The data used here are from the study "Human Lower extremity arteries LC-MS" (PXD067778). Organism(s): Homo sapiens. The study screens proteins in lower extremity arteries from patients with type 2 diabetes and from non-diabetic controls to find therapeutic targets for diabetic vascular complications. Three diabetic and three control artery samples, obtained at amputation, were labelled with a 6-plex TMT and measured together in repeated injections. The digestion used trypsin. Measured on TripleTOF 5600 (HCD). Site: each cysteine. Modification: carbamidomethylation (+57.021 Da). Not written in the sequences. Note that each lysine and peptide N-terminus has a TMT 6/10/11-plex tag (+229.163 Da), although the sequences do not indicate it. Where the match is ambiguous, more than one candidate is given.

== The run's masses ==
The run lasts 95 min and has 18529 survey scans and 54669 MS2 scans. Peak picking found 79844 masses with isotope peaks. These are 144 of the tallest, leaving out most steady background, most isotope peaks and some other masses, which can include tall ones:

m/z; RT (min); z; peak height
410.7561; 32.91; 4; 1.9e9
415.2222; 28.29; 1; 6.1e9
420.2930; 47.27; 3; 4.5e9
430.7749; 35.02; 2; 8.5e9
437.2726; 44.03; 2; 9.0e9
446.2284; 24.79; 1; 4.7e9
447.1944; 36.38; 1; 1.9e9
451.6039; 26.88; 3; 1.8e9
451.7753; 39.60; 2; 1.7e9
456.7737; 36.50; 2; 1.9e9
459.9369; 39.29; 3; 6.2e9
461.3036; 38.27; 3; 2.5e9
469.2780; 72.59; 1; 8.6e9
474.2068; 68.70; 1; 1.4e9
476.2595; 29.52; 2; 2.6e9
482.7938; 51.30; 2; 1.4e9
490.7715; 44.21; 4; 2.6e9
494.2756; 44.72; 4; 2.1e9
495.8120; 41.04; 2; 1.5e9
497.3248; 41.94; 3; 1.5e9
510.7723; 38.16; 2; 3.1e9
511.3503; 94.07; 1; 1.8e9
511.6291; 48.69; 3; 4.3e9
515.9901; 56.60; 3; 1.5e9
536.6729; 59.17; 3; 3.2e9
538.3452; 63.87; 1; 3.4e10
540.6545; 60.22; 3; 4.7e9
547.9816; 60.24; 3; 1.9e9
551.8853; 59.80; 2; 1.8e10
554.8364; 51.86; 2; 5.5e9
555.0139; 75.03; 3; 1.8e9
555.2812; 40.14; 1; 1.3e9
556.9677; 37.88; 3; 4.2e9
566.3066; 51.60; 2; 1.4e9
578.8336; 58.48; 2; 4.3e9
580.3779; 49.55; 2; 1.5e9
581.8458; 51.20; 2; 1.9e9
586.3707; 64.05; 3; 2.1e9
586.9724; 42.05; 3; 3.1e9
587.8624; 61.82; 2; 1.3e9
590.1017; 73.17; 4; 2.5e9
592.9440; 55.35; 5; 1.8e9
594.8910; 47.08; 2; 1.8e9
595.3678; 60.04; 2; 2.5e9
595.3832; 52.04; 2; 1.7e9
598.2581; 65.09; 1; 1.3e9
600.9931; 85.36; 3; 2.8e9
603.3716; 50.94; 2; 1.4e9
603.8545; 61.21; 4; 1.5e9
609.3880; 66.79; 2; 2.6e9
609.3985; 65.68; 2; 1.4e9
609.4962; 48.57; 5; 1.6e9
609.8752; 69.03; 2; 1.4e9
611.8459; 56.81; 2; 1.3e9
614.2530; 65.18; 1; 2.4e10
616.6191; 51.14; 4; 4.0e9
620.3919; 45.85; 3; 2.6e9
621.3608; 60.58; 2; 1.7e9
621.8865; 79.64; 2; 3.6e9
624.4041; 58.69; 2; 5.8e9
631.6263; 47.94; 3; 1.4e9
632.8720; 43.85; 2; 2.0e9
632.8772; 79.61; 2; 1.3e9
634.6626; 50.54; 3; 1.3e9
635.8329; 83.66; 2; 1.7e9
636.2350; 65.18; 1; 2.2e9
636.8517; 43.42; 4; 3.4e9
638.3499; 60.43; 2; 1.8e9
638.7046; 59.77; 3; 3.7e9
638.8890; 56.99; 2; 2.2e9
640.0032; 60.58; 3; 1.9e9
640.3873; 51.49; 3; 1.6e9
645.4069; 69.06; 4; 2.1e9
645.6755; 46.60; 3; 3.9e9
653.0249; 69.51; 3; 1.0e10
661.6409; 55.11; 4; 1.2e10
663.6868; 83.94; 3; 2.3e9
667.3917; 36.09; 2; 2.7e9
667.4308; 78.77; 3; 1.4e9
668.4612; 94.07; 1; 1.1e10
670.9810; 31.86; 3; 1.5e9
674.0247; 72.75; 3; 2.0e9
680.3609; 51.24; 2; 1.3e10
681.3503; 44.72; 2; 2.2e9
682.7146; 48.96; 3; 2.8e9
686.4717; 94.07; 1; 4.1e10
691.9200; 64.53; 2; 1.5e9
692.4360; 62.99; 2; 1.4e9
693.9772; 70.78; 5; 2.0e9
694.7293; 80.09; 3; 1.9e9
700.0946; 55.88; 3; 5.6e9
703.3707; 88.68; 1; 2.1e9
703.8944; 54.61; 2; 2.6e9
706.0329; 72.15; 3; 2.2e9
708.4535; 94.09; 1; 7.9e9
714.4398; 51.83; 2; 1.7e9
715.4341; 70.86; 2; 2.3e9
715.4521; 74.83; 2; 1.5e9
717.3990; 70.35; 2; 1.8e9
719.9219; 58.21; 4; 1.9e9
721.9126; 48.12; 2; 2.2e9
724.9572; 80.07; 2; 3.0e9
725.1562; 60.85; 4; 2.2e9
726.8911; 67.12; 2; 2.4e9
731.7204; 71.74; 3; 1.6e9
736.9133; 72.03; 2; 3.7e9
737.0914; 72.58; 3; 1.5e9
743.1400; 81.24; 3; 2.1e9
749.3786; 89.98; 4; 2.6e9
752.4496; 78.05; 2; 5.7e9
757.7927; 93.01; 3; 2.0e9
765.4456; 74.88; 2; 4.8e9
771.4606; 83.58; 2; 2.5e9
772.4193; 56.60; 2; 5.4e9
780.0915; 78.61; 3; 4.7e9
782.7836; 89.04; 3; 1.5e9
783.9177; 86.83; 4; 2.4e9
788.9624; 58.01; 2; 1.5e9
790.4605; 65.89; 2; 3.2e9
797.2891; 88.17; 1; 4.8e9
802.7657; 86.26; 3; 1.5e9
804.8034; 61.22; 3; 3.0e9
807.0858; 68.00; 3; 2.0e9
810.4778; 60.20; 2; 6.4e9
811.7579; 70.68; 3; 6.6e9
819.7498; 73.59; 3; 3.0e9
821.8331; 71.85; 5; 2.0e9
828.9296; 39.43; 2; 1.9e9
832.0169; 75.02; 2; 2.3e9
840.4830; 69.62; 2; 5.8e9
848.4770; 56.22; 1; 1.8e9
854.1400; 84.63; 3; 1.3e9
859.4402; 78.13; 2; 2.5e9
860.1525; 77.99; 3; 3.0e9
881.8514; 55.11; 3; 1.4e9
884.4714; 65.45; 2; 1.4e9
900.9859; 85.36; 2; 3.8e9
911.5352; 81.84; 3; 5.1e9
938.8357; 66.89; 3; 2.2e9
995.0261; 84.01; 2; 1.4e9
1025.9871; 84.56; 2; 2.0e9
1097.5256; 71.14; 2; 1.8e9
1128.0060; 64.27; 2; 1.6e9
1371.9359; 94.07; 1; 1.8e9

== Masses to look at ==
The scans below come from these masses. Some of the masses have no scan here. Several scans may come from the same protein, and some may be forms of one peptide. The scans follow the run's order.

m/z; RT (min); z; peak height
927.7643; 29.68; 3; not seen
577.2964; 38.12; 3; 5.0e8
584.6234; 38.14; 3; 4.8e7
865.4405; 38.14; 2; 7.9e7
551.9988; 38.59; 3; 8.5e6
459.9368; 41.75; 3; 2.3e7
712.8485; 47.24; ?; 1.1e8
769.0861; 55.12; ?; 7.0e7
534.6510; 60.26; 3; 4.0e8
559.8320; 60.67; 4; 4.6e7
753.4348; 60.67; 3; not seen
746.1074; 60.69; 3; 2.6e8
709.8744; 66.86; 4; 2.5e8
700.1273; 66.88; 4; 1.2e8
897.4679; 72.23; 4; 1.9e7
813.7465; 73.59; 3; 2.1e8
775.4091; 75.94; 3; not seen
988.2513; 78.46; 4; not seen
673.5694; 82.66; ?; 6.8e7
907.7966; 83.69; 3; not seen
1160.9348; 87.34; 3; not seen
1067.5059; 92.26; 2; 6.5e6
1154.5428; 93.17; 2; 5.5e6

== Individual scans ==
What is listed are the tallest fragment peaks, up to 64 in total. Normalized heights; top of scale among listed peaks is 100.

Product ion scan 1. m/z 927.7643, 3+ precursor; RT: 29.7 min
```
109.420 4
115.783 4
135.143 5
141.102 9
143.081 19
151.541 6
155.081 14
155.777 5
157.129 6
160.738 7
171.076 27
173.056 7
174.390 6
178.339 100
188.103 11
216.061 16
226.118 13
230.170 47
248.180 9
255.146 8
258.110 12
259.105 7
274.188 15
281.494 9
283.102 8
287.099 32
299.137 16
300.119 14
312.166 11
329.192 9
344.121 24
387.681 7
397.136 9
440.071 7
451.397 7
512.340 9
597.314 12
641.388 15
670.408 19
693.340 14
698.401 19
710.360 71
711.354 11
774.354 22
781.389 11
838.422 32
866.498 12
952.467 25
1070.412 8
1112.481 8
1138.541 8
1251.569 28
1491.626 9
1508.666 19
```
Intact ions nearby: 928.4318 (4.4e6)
Fragment ions: no ion series assigned
Peptide: no confident match

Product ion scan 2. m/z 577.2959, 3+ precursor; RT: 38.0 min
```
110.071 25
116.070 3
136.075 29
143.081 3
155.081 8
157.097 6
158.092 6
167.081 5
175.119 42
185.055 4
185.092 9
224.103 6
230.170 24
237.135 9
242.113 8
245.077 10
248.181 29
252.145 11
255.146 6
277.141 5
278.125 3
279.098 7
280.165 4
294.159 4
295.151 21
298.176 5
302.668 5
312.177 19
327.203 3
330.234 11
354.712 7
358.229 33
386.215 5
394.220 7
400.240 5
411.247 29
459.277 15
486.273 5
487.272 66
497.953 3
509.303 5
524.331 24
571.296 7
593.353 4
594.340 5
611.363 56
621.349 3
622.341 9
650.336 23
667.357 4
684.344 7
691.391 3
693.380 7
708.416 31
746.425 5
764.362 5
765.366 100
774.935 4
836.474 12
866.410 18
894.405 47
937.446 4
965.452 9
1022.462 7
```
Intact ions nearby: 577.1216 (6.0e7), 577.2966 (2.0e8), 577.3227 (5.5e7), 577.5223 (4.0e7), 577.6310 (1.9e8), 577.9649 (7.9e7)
Fragment ions: 175.12 y1 +R | 312.18 y2 +H | 411.25 y3 +V | 524.33 y4 +I | 611.36 y5 +S | 708.42 y6 +P | 354.71 y6++ | 836.47 y8 +AG | 358.23 b1 +Q | 487.27 b2 +E | 650.34 b3 +Y | 765.37 b4 +D | 894.41 b5 +E | 1022.46 b7 +AG | 158.09 y1-NH3 | 295.15 y2-NH3 | 394.22 y3-NH3 | 593.35 y5-H2O | 594.34 y5-NH3 | 691.39 y6-NH3 | 330.23 a1 | 459.28 a2 | 622.34 a3 | 866.41 a5 | 571.30 p-H2O+++ | 155.08 internal GP | 157.10 internal PS-CO | 167.08 internal PS-H2O | 185.09 internal PS | 224.10 internal GPS-H2O | 237.14 internal VH | 242.11 internal GPS | 245.08 internal DE | 279.10 internal YD | 280.17 internal PSI-H2O | 298.18 internal PSI | 110.07 immonium H | 136.08 immonium Y | 230.17 tag ion
Peptide: QEYDEAGPSIVHR, 0.99

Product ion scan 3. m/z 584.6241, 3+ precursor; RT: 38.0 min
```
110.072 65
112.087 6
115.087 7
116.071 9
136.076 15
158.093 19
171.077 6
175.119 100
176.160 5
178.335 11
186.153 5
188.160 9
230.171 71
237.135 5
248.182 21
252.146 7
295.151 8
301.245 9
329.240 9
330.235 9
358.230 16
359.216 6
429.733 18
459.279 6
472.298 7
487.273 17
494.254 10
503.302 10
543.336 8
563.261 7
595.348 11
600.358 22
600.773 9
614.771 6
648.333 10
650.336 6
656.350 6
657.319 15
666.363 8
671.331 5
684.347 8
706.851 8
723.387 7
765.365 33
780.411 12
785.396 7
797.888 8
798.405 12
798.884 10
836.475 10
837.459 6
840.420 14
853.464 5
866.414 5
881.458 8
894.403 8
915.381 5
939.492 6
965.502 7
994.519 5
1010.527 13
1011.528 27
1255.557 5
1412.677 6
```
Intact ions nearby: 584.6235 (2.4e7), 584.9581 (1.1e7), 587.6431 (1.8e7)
Relative to scan 2, the neutral mass is about 21.98 Da heavier. Shared peaks include that scan's b1, b2, b3, b4, y1 and y8.
Fragment ions: 175.12 y1 +R | 836.48 y8 | 494.25 y9++ +E(+21.98) | 358.23 b1 +Q | 487.27 b2 +E | 650.34 b3 +Y | 765.37 b4 +D | 158.09 y1-NH3 | 295.15 y2-NH3 | 330.24 a1 | 459.28 a2 | 110.07 immonium H | 112.09 immonium R-NH3 | 136.08 immonium Y | 230.17 tag ion
Peptide: QEYDEAGPSIVHR, carrying a sodium ion in place of a proton (+21.982 Da) at an undetermined site, 0.90

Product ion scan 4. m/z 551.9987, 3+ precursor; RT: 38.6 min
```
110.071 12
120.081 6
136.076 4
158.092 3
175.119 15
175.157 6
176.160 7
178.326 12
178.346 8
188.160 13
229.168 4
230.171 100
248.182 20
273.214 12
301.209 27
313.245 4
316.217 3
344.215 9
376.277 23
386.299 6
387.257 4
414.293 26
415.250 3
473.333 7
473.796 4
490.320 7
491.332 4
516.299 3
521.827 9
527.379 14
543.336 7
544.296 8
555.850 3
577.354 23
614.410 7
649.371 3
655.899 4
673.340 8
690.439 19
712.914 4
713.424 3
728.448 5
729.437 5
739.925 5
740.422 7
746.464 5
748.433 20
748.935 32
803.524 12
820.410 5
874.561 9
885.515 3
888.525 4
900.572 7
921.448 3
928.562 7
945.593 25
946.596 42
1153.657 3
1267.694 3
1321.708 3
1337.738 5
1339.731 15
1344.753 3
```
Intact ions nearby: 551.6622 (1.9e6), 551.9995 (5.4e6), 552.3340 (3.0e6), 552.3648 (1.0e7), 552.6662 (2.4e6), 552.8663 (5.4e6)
Fragment ions: 376.28 y1 +K | 491.33 y4++ +FTK | 555.85 y5++ +E | 655.90 y7++ +AE | 344.22 b1 +N | 415.25 b2 +A | 544.30 b3 +E | 673.34 b4 +E | 820.41 b5 +F | 921.45 b6 +T | 316.22 a1 | 387.26 a2 | 516.30 a3 | 120.08 immonium F | 230.17 tag ion
Peptide: NAEEFTKK, 0.90

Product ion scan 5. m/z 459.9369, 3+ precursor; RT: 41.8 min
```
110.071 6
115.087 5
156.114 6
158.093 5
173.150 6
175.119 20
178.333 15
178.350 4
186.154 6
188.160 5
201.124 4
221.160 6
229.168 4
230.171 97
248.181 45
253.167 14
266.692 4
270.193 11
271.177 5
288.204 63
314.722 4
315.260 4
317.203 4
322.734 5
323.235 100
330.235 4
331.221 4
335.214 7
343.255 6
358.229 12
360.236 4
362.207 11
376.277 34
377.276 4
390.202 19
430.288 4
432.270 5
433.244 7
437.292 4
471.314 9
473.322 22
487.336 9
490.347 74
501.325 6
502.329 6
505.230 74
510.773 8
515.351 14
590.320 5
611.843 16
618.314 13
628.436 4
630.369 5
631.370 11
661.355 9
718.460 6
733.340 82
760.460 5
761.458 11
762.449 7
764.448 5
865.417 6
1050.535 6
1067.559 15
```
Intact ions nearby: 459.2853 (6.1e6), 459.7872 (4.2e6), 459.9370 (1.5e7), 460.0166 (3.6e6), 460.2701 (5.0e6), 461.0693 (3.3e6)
Fragment ions: 376.28 y1 +K | 266.69 y2++ +R | 323.24 y3++ +I | 437.29 y5++ +ID | 390.20 b1 +C | 505.23 b2 +D | 618.31 b3 +I | 733.34 b4 +D | 515.35 y2-NH3 | 628.44 y3-NH3 | 314.72 y3-NH3++ | 362.21 a1 | 590.32 a3 | 230.17 tag ion
Peptide: CDIDIRK, 0.99

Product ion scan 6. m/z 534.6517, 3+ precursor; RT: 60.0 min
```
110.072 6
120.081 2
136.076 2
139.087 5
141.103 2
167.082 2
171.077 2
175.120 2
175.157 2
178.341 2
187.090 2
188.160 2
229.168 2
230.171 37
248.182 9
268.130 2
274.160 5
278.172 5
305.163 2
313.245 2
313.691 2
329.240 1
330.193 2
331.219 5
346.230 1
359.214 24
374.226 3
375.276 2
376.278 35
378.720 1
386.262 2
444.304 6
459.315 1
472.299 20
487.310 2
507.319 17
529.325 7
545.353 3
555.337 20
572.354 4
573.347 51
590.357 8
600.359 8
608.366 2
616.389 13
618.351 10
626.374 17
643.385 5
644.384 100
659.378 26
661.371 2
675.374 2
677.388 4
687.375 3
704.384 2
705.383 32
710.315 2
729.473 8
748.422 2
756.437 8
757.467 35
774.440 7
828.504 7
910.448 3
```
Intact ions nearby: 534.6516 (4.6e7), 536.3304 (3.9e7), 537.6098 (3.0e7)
Fragment ions: 376.28 y1 +K | 507.32 y2 +M | 608.37 y3 +T | 677.39 y4 +S(-18.01) | 774.44 y5 +P | 359.21 b1 +E | 472.30 b2 +I | 573.35 b3 +T | 644.38 b4 +A | 757.47 b5 +L | 828.50 b6 +A | 590.36 y3-H2O | 659.38 y4-H2O | 330.19 y4-H2O++ | 756.44 y5-H2O | 378.72 y5-H2O++ | 555.34 b3-H2O | 626.37 b4-H2O | 331.22 a1 | 444.30 a2 | 545.35 a3 | 616.39 a4 | 729.47 a5 | 139.09 internal PS(-18.01)-CO | 167.08 internal PS(-18.01) | 171.08 internal S(-18.01)T | 268.13 internal PS(-18.01)T | 230.17 tag ion
Peptide: EITALAPS(-18.01)TMK, 0.50 or EITALAPST(-18.01)MK, 0.40
Localization is not certain.

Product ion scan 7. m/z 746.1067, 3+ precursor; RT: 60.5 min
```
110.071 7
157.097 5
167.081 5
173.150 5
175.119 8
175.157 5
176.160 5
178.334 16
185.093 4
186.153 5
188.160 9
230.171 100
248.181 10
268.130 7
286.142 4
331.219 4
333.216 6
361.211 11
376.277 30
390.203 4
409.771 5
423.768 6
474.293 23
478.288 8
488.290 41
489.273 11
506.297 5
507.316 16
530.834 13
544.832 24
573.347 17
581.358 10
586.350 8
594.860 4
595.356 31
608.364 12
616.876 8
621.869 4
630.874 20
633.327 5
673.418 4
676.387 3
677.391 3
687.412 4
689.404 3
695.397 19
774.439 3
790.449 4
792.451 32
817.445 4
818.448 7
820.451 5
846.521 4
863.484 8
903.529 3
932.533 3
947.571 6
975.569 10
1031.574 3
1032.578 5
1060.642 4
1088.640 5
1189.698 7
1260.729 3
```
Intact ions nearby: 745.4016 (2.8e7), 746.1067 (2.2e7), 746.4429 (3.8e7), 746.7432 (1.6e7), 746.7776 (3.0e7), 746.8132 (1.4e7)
Fragment ions: 376.28 y1 +K | 507.32 y2 +M | 608.36 y3 +T | 695.40 y4 +S | 792.45 y5 +P | 863.48 y6 +A | 361.21 b1 +M | 489.27 b2 +Q | 846.52 b3 +K | 423.77 b3++ | 975.57 b4 +E | 488.29 b4++ | 1088.64 b5 +I | 544.83 b5++ | 1189.70 b6 +T | 595.36 b6++ | 1260.73 b7 +A | 630.87 b7++ | 687.41 b8++ +L | 677.39 y4-H2O | 774.44 y5-H2O | 586.35 b6-H2O++ | 621.87 b7-H2O++ | 333.22 a1 | 947.57 a4 | 157.10 internal PS-CO | 167.08 internal PS-H2O | 185.09 internal PS | 268.13 internal PST-H2O | 286.14 internal PST | 230.17 tag ion
Peptide: MQKEITALAPSTMK, 0.99

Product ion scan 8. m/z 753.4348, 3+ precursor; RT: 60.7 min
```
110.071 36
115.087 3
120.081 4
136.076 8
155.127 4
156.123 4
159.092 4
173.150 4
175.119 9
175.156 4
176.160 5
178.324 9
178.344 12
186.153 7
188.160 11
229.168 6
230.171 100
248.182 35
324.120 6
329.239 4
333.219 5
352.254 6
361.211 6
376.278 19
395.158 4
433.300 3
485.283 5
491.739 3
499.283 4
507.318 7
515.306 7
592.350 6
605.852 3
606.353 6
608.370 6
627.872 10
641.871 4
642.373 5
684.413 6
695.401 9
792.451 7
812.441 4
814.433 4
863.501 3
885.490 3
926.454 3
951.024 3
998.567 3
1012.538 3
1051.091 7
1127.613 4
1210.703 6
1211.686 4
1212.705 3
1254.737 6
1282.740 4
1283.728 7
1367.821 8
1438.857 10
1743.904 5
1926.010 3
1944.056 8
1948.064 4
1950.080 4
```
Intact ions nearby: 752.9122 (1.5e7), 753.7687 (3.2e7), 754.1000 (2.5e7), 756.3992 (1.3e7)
Against scan 7, the neutral mass is about 21.98 Da heavier. Shared peaks include scan 7's b1, y1, y2, y3, y4, y5 and y6. Shifted by that mass, divided by the ion's charge: that scan's b4++ to 499.28, b6 to 1211.69, b6++ to 606.35, b7 to 1282.74, b7++ to 641.87.
Fragment ions: 376.28 y1 +K | 507.32 y2 +M | 608.37 y3 +T | 695.40 y4 +S | 792.45 y5 +P | 863.50 y6 +A | 361.21 b1 +M | 499.28 b4++ +QKE(+21.98) | 1211.69 b6 +IT | 606.35 b6++ | 1282.74 b7 +A | 641.87 b7++ | 515.31 y8-H2O++ | 333.22 a1 | 1254.74 a7 | 230.17 tag ion | 642.37 b7++ isotope
Peptide: MQKEITALAPSTMK, carrying a sodium ion in place of a proton (+21.982 Da) at an undetermined site, 0.90

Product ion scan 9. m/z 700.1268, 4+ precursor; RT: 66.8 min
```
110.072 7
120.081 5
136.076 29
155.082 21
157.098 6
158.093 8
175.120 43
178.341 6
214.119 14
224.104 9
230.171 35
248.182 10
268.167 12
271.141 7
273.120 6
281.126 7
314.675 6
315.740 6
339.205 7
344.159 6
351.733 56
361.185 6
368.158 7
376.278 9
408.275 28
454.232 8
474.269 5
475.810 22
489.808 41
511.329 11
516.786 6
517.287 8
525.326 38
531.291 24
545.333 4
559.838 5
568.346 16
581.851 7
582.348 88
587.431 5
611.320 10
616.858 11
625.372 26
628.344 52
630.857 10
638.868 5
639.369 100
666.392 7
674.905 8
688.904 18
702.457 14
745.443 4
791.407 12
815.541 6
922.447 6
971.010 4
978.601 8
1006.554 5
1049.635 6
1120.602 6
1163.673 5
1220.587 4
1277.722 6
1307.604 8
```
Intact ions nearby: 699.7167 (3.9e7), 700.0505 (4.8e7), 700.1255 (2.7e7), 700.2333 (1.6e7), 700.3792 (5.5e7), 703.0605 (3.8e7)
Fragment ions: no ion series assigned
Peptide: unknown

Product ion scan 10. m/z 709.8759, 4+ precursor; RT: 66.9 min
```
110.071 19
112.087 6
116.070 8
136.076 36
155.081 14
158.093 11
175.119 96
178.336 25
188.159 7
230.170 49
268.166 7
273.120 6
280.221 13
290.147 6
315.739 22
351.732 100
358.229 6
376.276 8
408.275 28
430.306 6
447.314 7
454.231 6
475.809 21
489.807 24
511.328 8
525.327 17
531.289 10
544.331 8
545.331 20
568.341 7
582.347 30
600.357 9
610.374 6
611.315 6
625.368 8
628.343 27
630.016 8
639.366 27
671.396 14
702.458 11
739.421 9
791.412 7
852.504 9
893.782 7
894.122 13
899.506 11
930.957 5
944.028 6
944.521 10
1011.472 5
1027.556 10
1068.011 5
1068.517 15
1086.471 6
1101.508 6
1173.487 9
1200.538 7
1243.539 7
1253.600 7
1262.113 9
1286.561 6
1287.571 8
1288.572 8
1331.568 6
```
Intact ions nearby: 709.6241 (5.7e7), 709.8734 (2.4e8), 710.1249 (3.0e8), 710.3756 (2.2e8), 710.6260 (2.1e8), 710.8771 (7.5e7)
Fragment ions: no ion series assigned
Peptide: unassigned

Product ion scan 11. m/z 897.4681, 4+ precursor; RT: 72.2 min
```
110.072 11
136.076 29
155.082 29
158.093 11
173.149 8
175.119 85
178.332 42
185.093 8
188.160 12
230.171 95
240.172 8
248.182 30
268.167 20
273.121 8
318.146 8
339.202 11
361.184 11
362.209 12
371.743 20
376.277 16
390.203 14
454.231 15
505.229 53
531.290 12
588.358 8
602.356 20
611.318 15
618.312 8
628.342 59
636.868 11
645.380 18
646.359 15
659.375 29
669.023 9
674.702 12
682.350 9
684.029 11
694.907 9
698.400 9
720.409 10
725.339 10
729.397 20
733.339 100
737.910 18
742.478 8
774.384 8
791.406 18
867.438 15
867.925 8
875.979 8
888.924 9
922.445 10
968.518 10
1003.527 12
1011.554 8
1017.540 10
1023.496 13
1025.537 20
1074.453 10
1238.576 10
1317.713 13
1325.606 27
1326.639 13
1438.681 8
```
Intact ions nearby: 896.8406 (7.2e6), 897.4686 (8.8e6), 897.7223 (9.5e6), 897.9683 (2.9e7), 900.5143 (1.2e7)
Relative to scan 5, the neutral mass is about 2209.05 Da heavier. Shared peaks include that scan's b1, b2, b3 and b4.
Fragment ions: 175.12 y1 +R | 361.18 y3 +AD | 531.29 y5 +GI | 628.34 y6 +P | 791.41 y7 +Y | 922.45 y8 +M | 1023.50 y9 +T | 1238.58 y12 +GGT | 1325.61 y13 +S | 1438.68 y14 +L | 390.20 b1 +C | 505.23 b2 +D | 618.31 b3 +I | 733.34 b4 +D | 737.91 b8++ | 875.98 b10++ +LY | 968.52 b12++ +AN | 1025.54 b13++ +N | 684.03 b13+++ | 158.09 y1-NH3 | 273.12 y2-NH3 | 611.32 y6-NH3 | 774.38 y7-NH3 | 729.40 b8-NH3++ | 362.21 a1 | 155.08 internal PG | 268.17 internal PGI | 318.15 internal YPG | 339.20 internal PGIA | 454.23 internal PGIAD | 742.48 internal DIRK | 136.08 immonium Y | 230.17 tag ion
Peptide: CDIDIRKDLYANNVLSGGTTMYPGIADR, 0.99

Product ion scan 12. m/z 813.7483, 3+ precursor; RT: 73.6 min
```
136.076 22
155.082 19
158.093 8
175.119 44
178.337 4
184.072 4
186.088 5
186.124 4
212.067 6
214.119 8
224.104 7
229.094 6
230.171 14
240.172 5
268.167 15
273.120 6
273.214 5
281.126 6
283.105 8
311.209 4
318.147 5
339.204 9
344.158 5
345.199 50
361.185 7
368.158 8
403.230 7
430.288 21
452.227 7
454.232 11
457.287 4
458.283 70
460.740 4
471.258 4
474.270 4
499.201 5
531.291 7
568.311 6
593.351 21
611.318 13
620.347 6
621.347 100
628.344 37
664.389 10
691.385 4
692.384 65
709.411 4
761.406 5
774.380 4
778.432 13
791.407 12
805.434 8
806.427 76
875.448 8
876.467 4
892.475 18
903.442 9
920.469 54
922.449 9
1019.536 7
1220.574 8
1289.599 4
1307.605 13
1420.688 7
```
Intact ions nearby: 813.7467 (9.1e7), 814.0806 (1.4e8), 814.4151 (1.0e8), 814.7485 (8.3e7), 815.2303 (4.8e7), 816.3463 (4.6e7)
Fragment ions: 175.12 y1 +R | 361.19 y3 +AD | 474.27 y4 +I | 531.29 y5 +G | 628.34 y6 +P | 791.41 y7 +Y | 922.45 y8 +M | 1220.57 y12 | 1307.61 y13 +S | 1420.69 y14 +L | 345.20 b1 +D | 458.28 b2 +L | 621.35 b3 +Y | 692.38 b4 +A | 806.43 b5 +N | 920.47 b6 +N | 1019.54 b7 +V | 158.09 y1-NH3 | 273.12 y2-NH3 | 344.16 y3-NH3 | 611.32 y6-NH3 | 774.38 y7-NH3 | 1289.60 y13-H2O | 903.44 b6-NH3 | 430.29 a2 | 593.35 a3 | 664.39 a4 | 778.43 a5 | 892.48 a6 | 155.08 internal PG | 186.09 internal AN | 186.12 internal NV-CO | 214.12 internal NV | 229.09 internal NN | 268.17 internal PGI | 318.15 internal YPG | 339.20 internal PGIA | 454.23 internal PGIAD | 136.08 immonium Y | 230.17 tag ion
Peptide: DLYANNVLSGGT(-18.01)TMYPGIADR, 0.40 or DLYANNVLSGGTT(-18.01)MYPGIADR, 0.40 or DLYANNVLS(-18.01)GGTTMYPGIADR, 0.05
Localization is not certain.

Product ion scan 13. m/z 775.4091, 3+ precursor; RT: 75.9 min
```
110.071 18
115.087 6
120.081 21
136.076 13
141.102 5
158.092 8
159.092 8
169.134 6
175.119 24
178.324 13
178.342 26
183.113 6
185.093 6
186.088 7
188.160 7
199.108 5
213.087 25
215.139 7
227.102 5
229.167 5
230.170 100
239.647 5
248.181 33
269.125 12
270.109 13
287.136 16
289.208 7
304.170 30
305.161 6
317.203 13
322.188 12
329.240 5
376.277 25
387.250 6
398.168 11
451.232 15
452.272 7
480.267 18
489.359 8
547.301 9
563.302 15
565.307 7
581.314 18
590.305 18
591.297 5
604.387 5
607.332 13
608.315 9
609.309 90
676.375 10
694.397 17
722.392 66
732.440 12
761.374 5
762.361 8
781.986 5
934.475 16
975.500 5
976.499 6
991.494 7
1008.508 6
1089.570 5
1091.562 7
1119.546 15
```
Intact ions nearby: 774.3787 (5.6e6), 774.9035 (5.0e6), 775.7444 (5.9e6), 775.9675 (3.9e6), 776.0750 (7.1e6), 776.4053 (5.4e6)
Fragment ions: 175.12 y1 +R | 322.19 y2 +F | 239.65 y3++ +R | 607.33 y4 +E | 304.17 y4++ | 317.20 b1 +S | 480.27 b2 +Y | 609.31 b3 +E | 722.39 b4 +L | 934.48 b6 +PD | 991.49 b7 +G | 1119.55 b8 +Q | 158.09 y1-NH3 | 305.16 y2-NH3 | 590.31 y4-NH3 | 761.37 y6-H2O | 762.36 y6-NH3 | 975.50 y8-H2O | 1089.57 y9-NH3 | 591.30 b3-H2O | 289.21 a1 | 452.27 a2 | 581.31 a3 | 694.40 a4 | 1091.56 a8 | 185.09 internal PD-CO | 186.09 internal GQ | 213.09 internal PD | 215.14 internal IT | 270.11 internal PDG | 398.17 internal PDGQ | 120.08 immonium F | 136.08 immonium Y | 230.17 tag ion
Peptide: SYELPDGQVITIGN(+0.98)ERFR, 0.90

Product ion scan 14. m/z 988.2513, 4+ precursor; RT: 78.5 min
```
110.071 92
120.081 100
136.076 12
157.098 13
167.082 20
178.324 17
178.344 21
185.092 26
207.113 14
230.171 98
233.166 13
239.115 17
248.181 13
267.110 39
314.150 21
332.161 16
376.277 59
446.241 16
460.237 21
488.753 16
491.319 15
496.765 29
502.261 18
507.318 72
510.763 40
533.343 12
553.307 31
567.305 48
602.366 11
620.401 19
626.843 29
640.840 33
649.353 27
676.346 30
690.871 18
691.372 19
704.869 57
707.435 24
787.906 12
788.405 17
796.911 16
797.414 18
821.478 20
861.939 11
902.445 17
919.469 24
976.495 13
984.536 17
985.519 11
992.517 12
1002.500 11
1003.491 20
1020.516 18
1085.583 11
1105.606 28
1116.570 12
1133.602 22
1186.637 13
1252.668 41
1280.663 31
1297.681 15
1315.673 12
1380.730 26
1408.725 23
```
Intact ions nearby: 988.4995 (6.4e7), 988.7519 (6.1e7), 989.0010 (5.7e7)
Fragment ions: 376.28 y1 +K | 507.32 y2 +M | 620.40 y3 +I | 707.44 y4 +S | 821.48 y5 +N | 984.54 y6 +Y | 1085.58 y7 +T | 1186.64 y8 +T | 1315.67 y9 +E | 533.34 b2 +FR | 919.47 b5 +CPE | 460.24 b5++ | 1020.52 b6 +T | 510.76 b6++ | 1133.60 b7 +L | 567.31 b7++ | 1280.66 b8 +F | 640.84 b8++ | 1408.73 b9 +Q | 704.87 b9++ | 796.91 b11++ +PS | 1297.68 y9-H2O | 676.35 b3-NH3 | 902.45 b5-NH3 | 1002.50 b6-H2O | 1003.49 b6-NH3 | 1116.57 b7-NH3 | 787.91 b11-H2O++ | 788.41 b11-NH3++ | 861.94 b12-NH3++ | 992.52 a6 | 1105.61 a7 | 1252.67 a8 | 1380.73 a9 | 157.10 internal PS-CO | 167.08 internal PS-H2O | 185.09 internal PS | 239.12 internal HE-CO | 267.11 internal HE | 314.15 internal PSF-H2O | 332.16 internal PSF | 110.07 immonium H | 120.08 immonium F | 136.08 immonium Y | 230.17 tag ion | 797.41 b11++ isotope
Peptide: FRCPETLFQPSFIGMESAGIHETTYNSIMK, 0.99

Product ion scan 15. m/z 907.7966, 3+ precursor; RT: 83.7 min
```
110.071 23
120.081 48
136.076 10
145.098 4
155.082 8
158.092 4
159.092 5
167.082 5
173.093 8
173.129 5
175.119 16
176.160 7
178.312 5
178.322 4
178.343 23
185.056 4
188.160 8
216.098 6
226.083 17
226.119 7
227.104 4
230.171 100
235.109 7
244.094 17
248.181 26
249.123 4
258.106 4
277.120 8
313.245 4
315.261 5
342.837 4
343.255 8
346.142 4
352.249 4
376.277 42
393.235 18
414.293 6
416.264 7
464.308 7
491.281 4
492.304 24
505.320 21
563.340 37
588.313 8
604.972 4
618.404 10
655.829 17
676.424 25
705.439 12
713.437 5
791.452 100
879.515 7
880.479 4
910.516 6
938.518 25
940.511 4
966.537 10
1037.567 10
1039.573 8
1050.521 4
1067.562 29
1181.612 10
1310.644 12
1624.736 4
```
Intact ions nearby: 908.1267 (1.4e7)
Fragment ions: 376.28 y1 +K | 505.32 y2 +E | 618.40 y3 +L | 705.44 y4 +S | 966.54 y7 +SSS | 1037.57 y8 +A | 393.24 b1 +Y | 492.30 b2 +V | 563.34 b3 +A | 676.42 b4 +L | 791.45 b5 +D | 938.52 b6 +F | 1067.56 b7 +E | 1181.61 b8 +N | 1310.64 b9 +E | 464.31 a2 | 1039.57 a7 | 145.10 internal AT-CO | 155.08 internal AT-H2O | 173.09 internal AT | 216.10 internal EN-CO | 226.08 internal EN-H2O | 244.09 internal EN | 249.12 internal FE-CO | 277.12 internal FE | 120.08 immonium F | 136.08 immonium Y | 230.17 tag ion
Peptide: YVALDFENEMATAASSSSLEK, 0.99

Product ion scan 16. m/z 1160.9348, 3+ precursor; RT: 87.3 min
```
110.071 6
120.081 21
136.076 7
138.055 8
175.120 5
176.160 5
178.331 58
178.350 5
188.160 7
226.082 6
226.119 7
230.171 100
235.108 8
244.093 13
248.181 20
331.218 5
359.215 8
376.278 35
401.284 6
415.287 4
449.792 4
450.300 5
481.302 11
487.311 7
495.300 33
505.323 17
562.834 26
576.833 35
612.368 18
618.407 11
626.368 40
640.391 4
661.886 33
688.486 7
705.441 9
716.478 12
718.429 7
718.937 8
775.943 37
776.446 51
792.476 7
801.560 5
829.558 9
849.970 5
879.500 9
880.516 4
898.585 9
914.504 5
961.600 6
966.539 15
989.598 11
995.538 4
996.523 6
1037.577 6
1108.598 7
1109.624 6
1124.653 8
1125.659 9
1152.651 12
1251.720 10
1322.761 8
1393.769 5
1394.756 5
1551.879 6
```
Relative to scan 15, this peptide measures about 759.41 Da heavier. The peaks in common include that scan's y1, y2, y3, y4, y7 and y8. Moved by the same mass: scan 15's b1 to 1152.65 (b5 here), b2 to 1251.72 (b6 here), b3 to 1322.76 (b7 here).
Fragment ions: 376.28 y1 +K | 505.32 y2 +E | 618.41 y3 +L | 705.44 y4 +S | 792.48 y5 +S | 879.50 y6 +S | 966.54 y7 +S | 1037.58 y8 +A | 359.22 b1 +E | 716.48 b2 +K | 829.56 b3 +L | 415.29 b3++ | 989.60 b4 +C | 495.30 b4++ | 1152.65 b5 +Y | 576.83 b5++ | 1251.72 b6 +V | 626.37 b6++ | 1322.76 b7 +A | 661.89 b7++ | 718.43 b8++ +L | 775.94 b9++ +D | 487.31 y2-H2O | 331.22 a1 | 688.49 a2 | 801.56 a3 | 961.60 a4 | 226.08 internal EN-H2O | 244.09 internal EN | 120.08 immonium F | 136.08 immonium Y | 230.17 tag ion | 718.94 b8++ isotope | 776.45 b9++ isotope
Peptide: EKLCYVALDFENEMATAASSSSLEK, 0.99

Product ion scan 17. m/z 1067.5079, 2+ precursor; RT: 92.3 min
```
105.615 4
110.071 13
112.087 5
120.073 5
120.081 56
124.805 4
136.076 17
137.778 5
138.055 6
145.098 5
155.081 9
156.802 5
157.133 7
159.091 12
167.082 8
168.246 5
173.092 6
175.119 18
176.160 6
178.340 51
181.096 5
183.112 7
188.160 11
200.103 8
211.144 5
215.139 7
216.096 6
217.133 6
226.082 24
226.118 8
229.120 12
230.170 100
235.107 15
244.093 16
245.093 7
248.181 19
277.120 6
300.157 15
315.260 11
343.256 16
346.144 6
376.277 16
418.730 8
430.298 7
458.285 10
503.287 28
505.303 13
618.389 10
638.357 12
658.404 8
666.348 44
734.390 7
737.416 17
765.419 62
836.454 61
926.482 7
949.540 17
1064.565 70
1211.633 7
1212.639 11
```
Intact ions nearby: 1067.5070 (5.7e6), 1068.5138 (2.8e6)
Fragment ions: 343.26 b1 +L | 503.29 b2 +C | 666.35 b3 +Y | 765.42 b4 +V | 836.45 b5 +A | 949.54 b6 +L | 1064.57 b7 +D | 1211.63 b8 +F | 315.26 a1 | 638.36 a3 | 145.10 internal AT-CO | 155.08 internal AT-H2O | 173.09 internal AT | 216.10 internal EN-CO | 226.08 internal EN-H2O | 229.12 internal LD | 244.09 internal EN | 277.12 internal FE | 300.16 internal ALD | 120.08 immonium F | 136.08 immonium Y | 230.17 tag ion
Peptide: LCYVALDFENEMATAAS, 0.99

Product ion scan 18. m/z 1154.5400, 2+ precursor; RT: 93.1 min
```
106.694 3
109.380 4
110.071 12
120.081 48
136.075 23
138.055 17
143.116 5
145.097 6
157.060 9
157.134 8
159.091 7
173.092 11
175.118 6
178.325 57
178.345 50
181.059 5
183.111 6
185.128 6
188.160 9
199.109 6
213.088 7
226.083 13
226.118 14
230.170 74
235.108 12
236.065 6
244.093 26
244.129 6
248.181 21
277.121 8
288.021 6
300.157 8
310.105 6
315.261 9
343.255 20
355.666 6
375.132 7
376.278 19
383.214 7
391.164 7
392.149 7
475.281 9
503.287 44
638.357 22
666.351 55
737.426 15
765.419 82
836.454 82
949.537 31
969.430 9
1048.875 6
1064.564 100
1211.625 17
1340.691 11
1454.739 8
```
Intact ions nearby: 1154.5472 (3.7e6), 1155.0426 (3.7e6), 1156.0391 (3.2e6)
Compared with scan 17, this peptide measures about 174.06 Da heavier. Shared peaks include scan 17's b1, b2, b3, b4, b5, b6, b7 and b8.
Fragment ions: 343.26 b1 +L | 503.29 b2 +C | 666.35 b3 +Y | 765.42 b4 +V | 836.45 b5 +A | 949.54 b6 +L | 1064.56 b7 +D | 1211.63 b8 +F | 1340.69 b9 +E | 1454.74 b10 +N | 315.26 a1 | 638.36 a3 | 737.43 a4 | 145.10 internal AT-CO | 157.13 internal AL-CO | 173.09 internal AT | 185.13 internal AL | 226.08 internal EN-H2O | 226.12 internal ATA-H2O | 244.09 internal EN | 244.13 internal ATA | 277.12 internal FE | 300.16 internal ALD | 375.13 internal NEM | 391.16 internal FEN | 120.08 immonium F | 136.08 immonium Y | 230.17 tag ion
Peptide: LCYVALDFENEMATAASSS, 0.99

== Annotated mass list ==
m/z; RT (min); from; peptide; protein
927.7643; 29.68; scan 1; unknown; -
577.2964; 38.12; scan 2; QEYDEAGPSIVHR; ACTA2 (or a close relative)
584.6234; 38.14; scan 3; QEYDEAGPSIVHR with a sodium ion in place of a proton (+21.982 Da) (unlocalised); ACTA2 (or a close relative)
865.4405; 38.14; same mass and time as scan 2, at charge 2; QEYDEAGPSIVHR; ACTA2 (or a close relative)
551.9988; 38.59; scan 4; NAEEFTKK; UBE2L3 (or a close relative)
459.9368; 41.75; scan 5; CDIDIRK; ACTA2 (or a close relative)
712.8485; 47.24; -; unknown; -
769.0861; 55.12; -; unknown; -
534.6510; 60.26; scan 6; EITALAPS(-18.01)TMK (site uncertain); ACTA2 (or a close relative)
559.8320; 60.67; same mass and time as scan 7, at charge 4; MQKEITALAPSTMK; ACTA2 (or a close relative)
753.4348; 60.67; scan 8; MQKEITALAPSTMK and a sodium ion in place of a proton (+21.982 Da), position not fixed by the fragments; ACTA2 (or a close relative)
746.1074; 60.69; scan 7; MQKEITALAPSTMK; ACTA2 (or a close relative)
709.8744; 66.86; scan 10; unknown; -
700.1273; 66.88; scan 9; unknown; -
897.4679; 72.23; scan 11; CDIDIRKDLYANNVLSGGTTMYPGIADR; ACTA2 (or a close relative)
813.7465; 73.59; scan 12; DLYANNVLSGGT(-18.01)TMYPGIADR (site uncertain); ACTA2 (or a close relative)
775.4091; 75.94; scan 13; SYELPDGQVITIGN(+0.98)ERFR; ACTA2 (or a close relative)
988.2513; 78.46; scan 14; FRCPETLFQPSFIGMESAGIHETTYNSIMK; ACTA2 (or a close relative)
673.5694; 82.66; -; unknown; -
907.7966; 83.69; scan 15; YVALDFENEMATAASSSSLEK; ACTA2 (or a close relative)
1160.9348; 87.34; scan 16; EKLCYVALDFENEMATAASSSSLEK; ACTA2 (or a close relative)
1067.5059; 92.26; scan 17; LCYVALDFENEMATAAS; ACTA2 (or a close relative)
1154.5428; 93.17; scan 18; LCYVALDFENEMATAASSS; ACTA2 (or a close relative)

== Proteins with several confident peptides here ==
- Scans 2, 3, 5, 6, 7, 8, 11, 12, 13, 14, 15, 16, 17 and 18: 12 peptides of Actin, aortic smooth muscle (ACTA2, P62736). These scans cover residues 216-328 and 362-374 of its 377 residues. Each could also come from a close relative.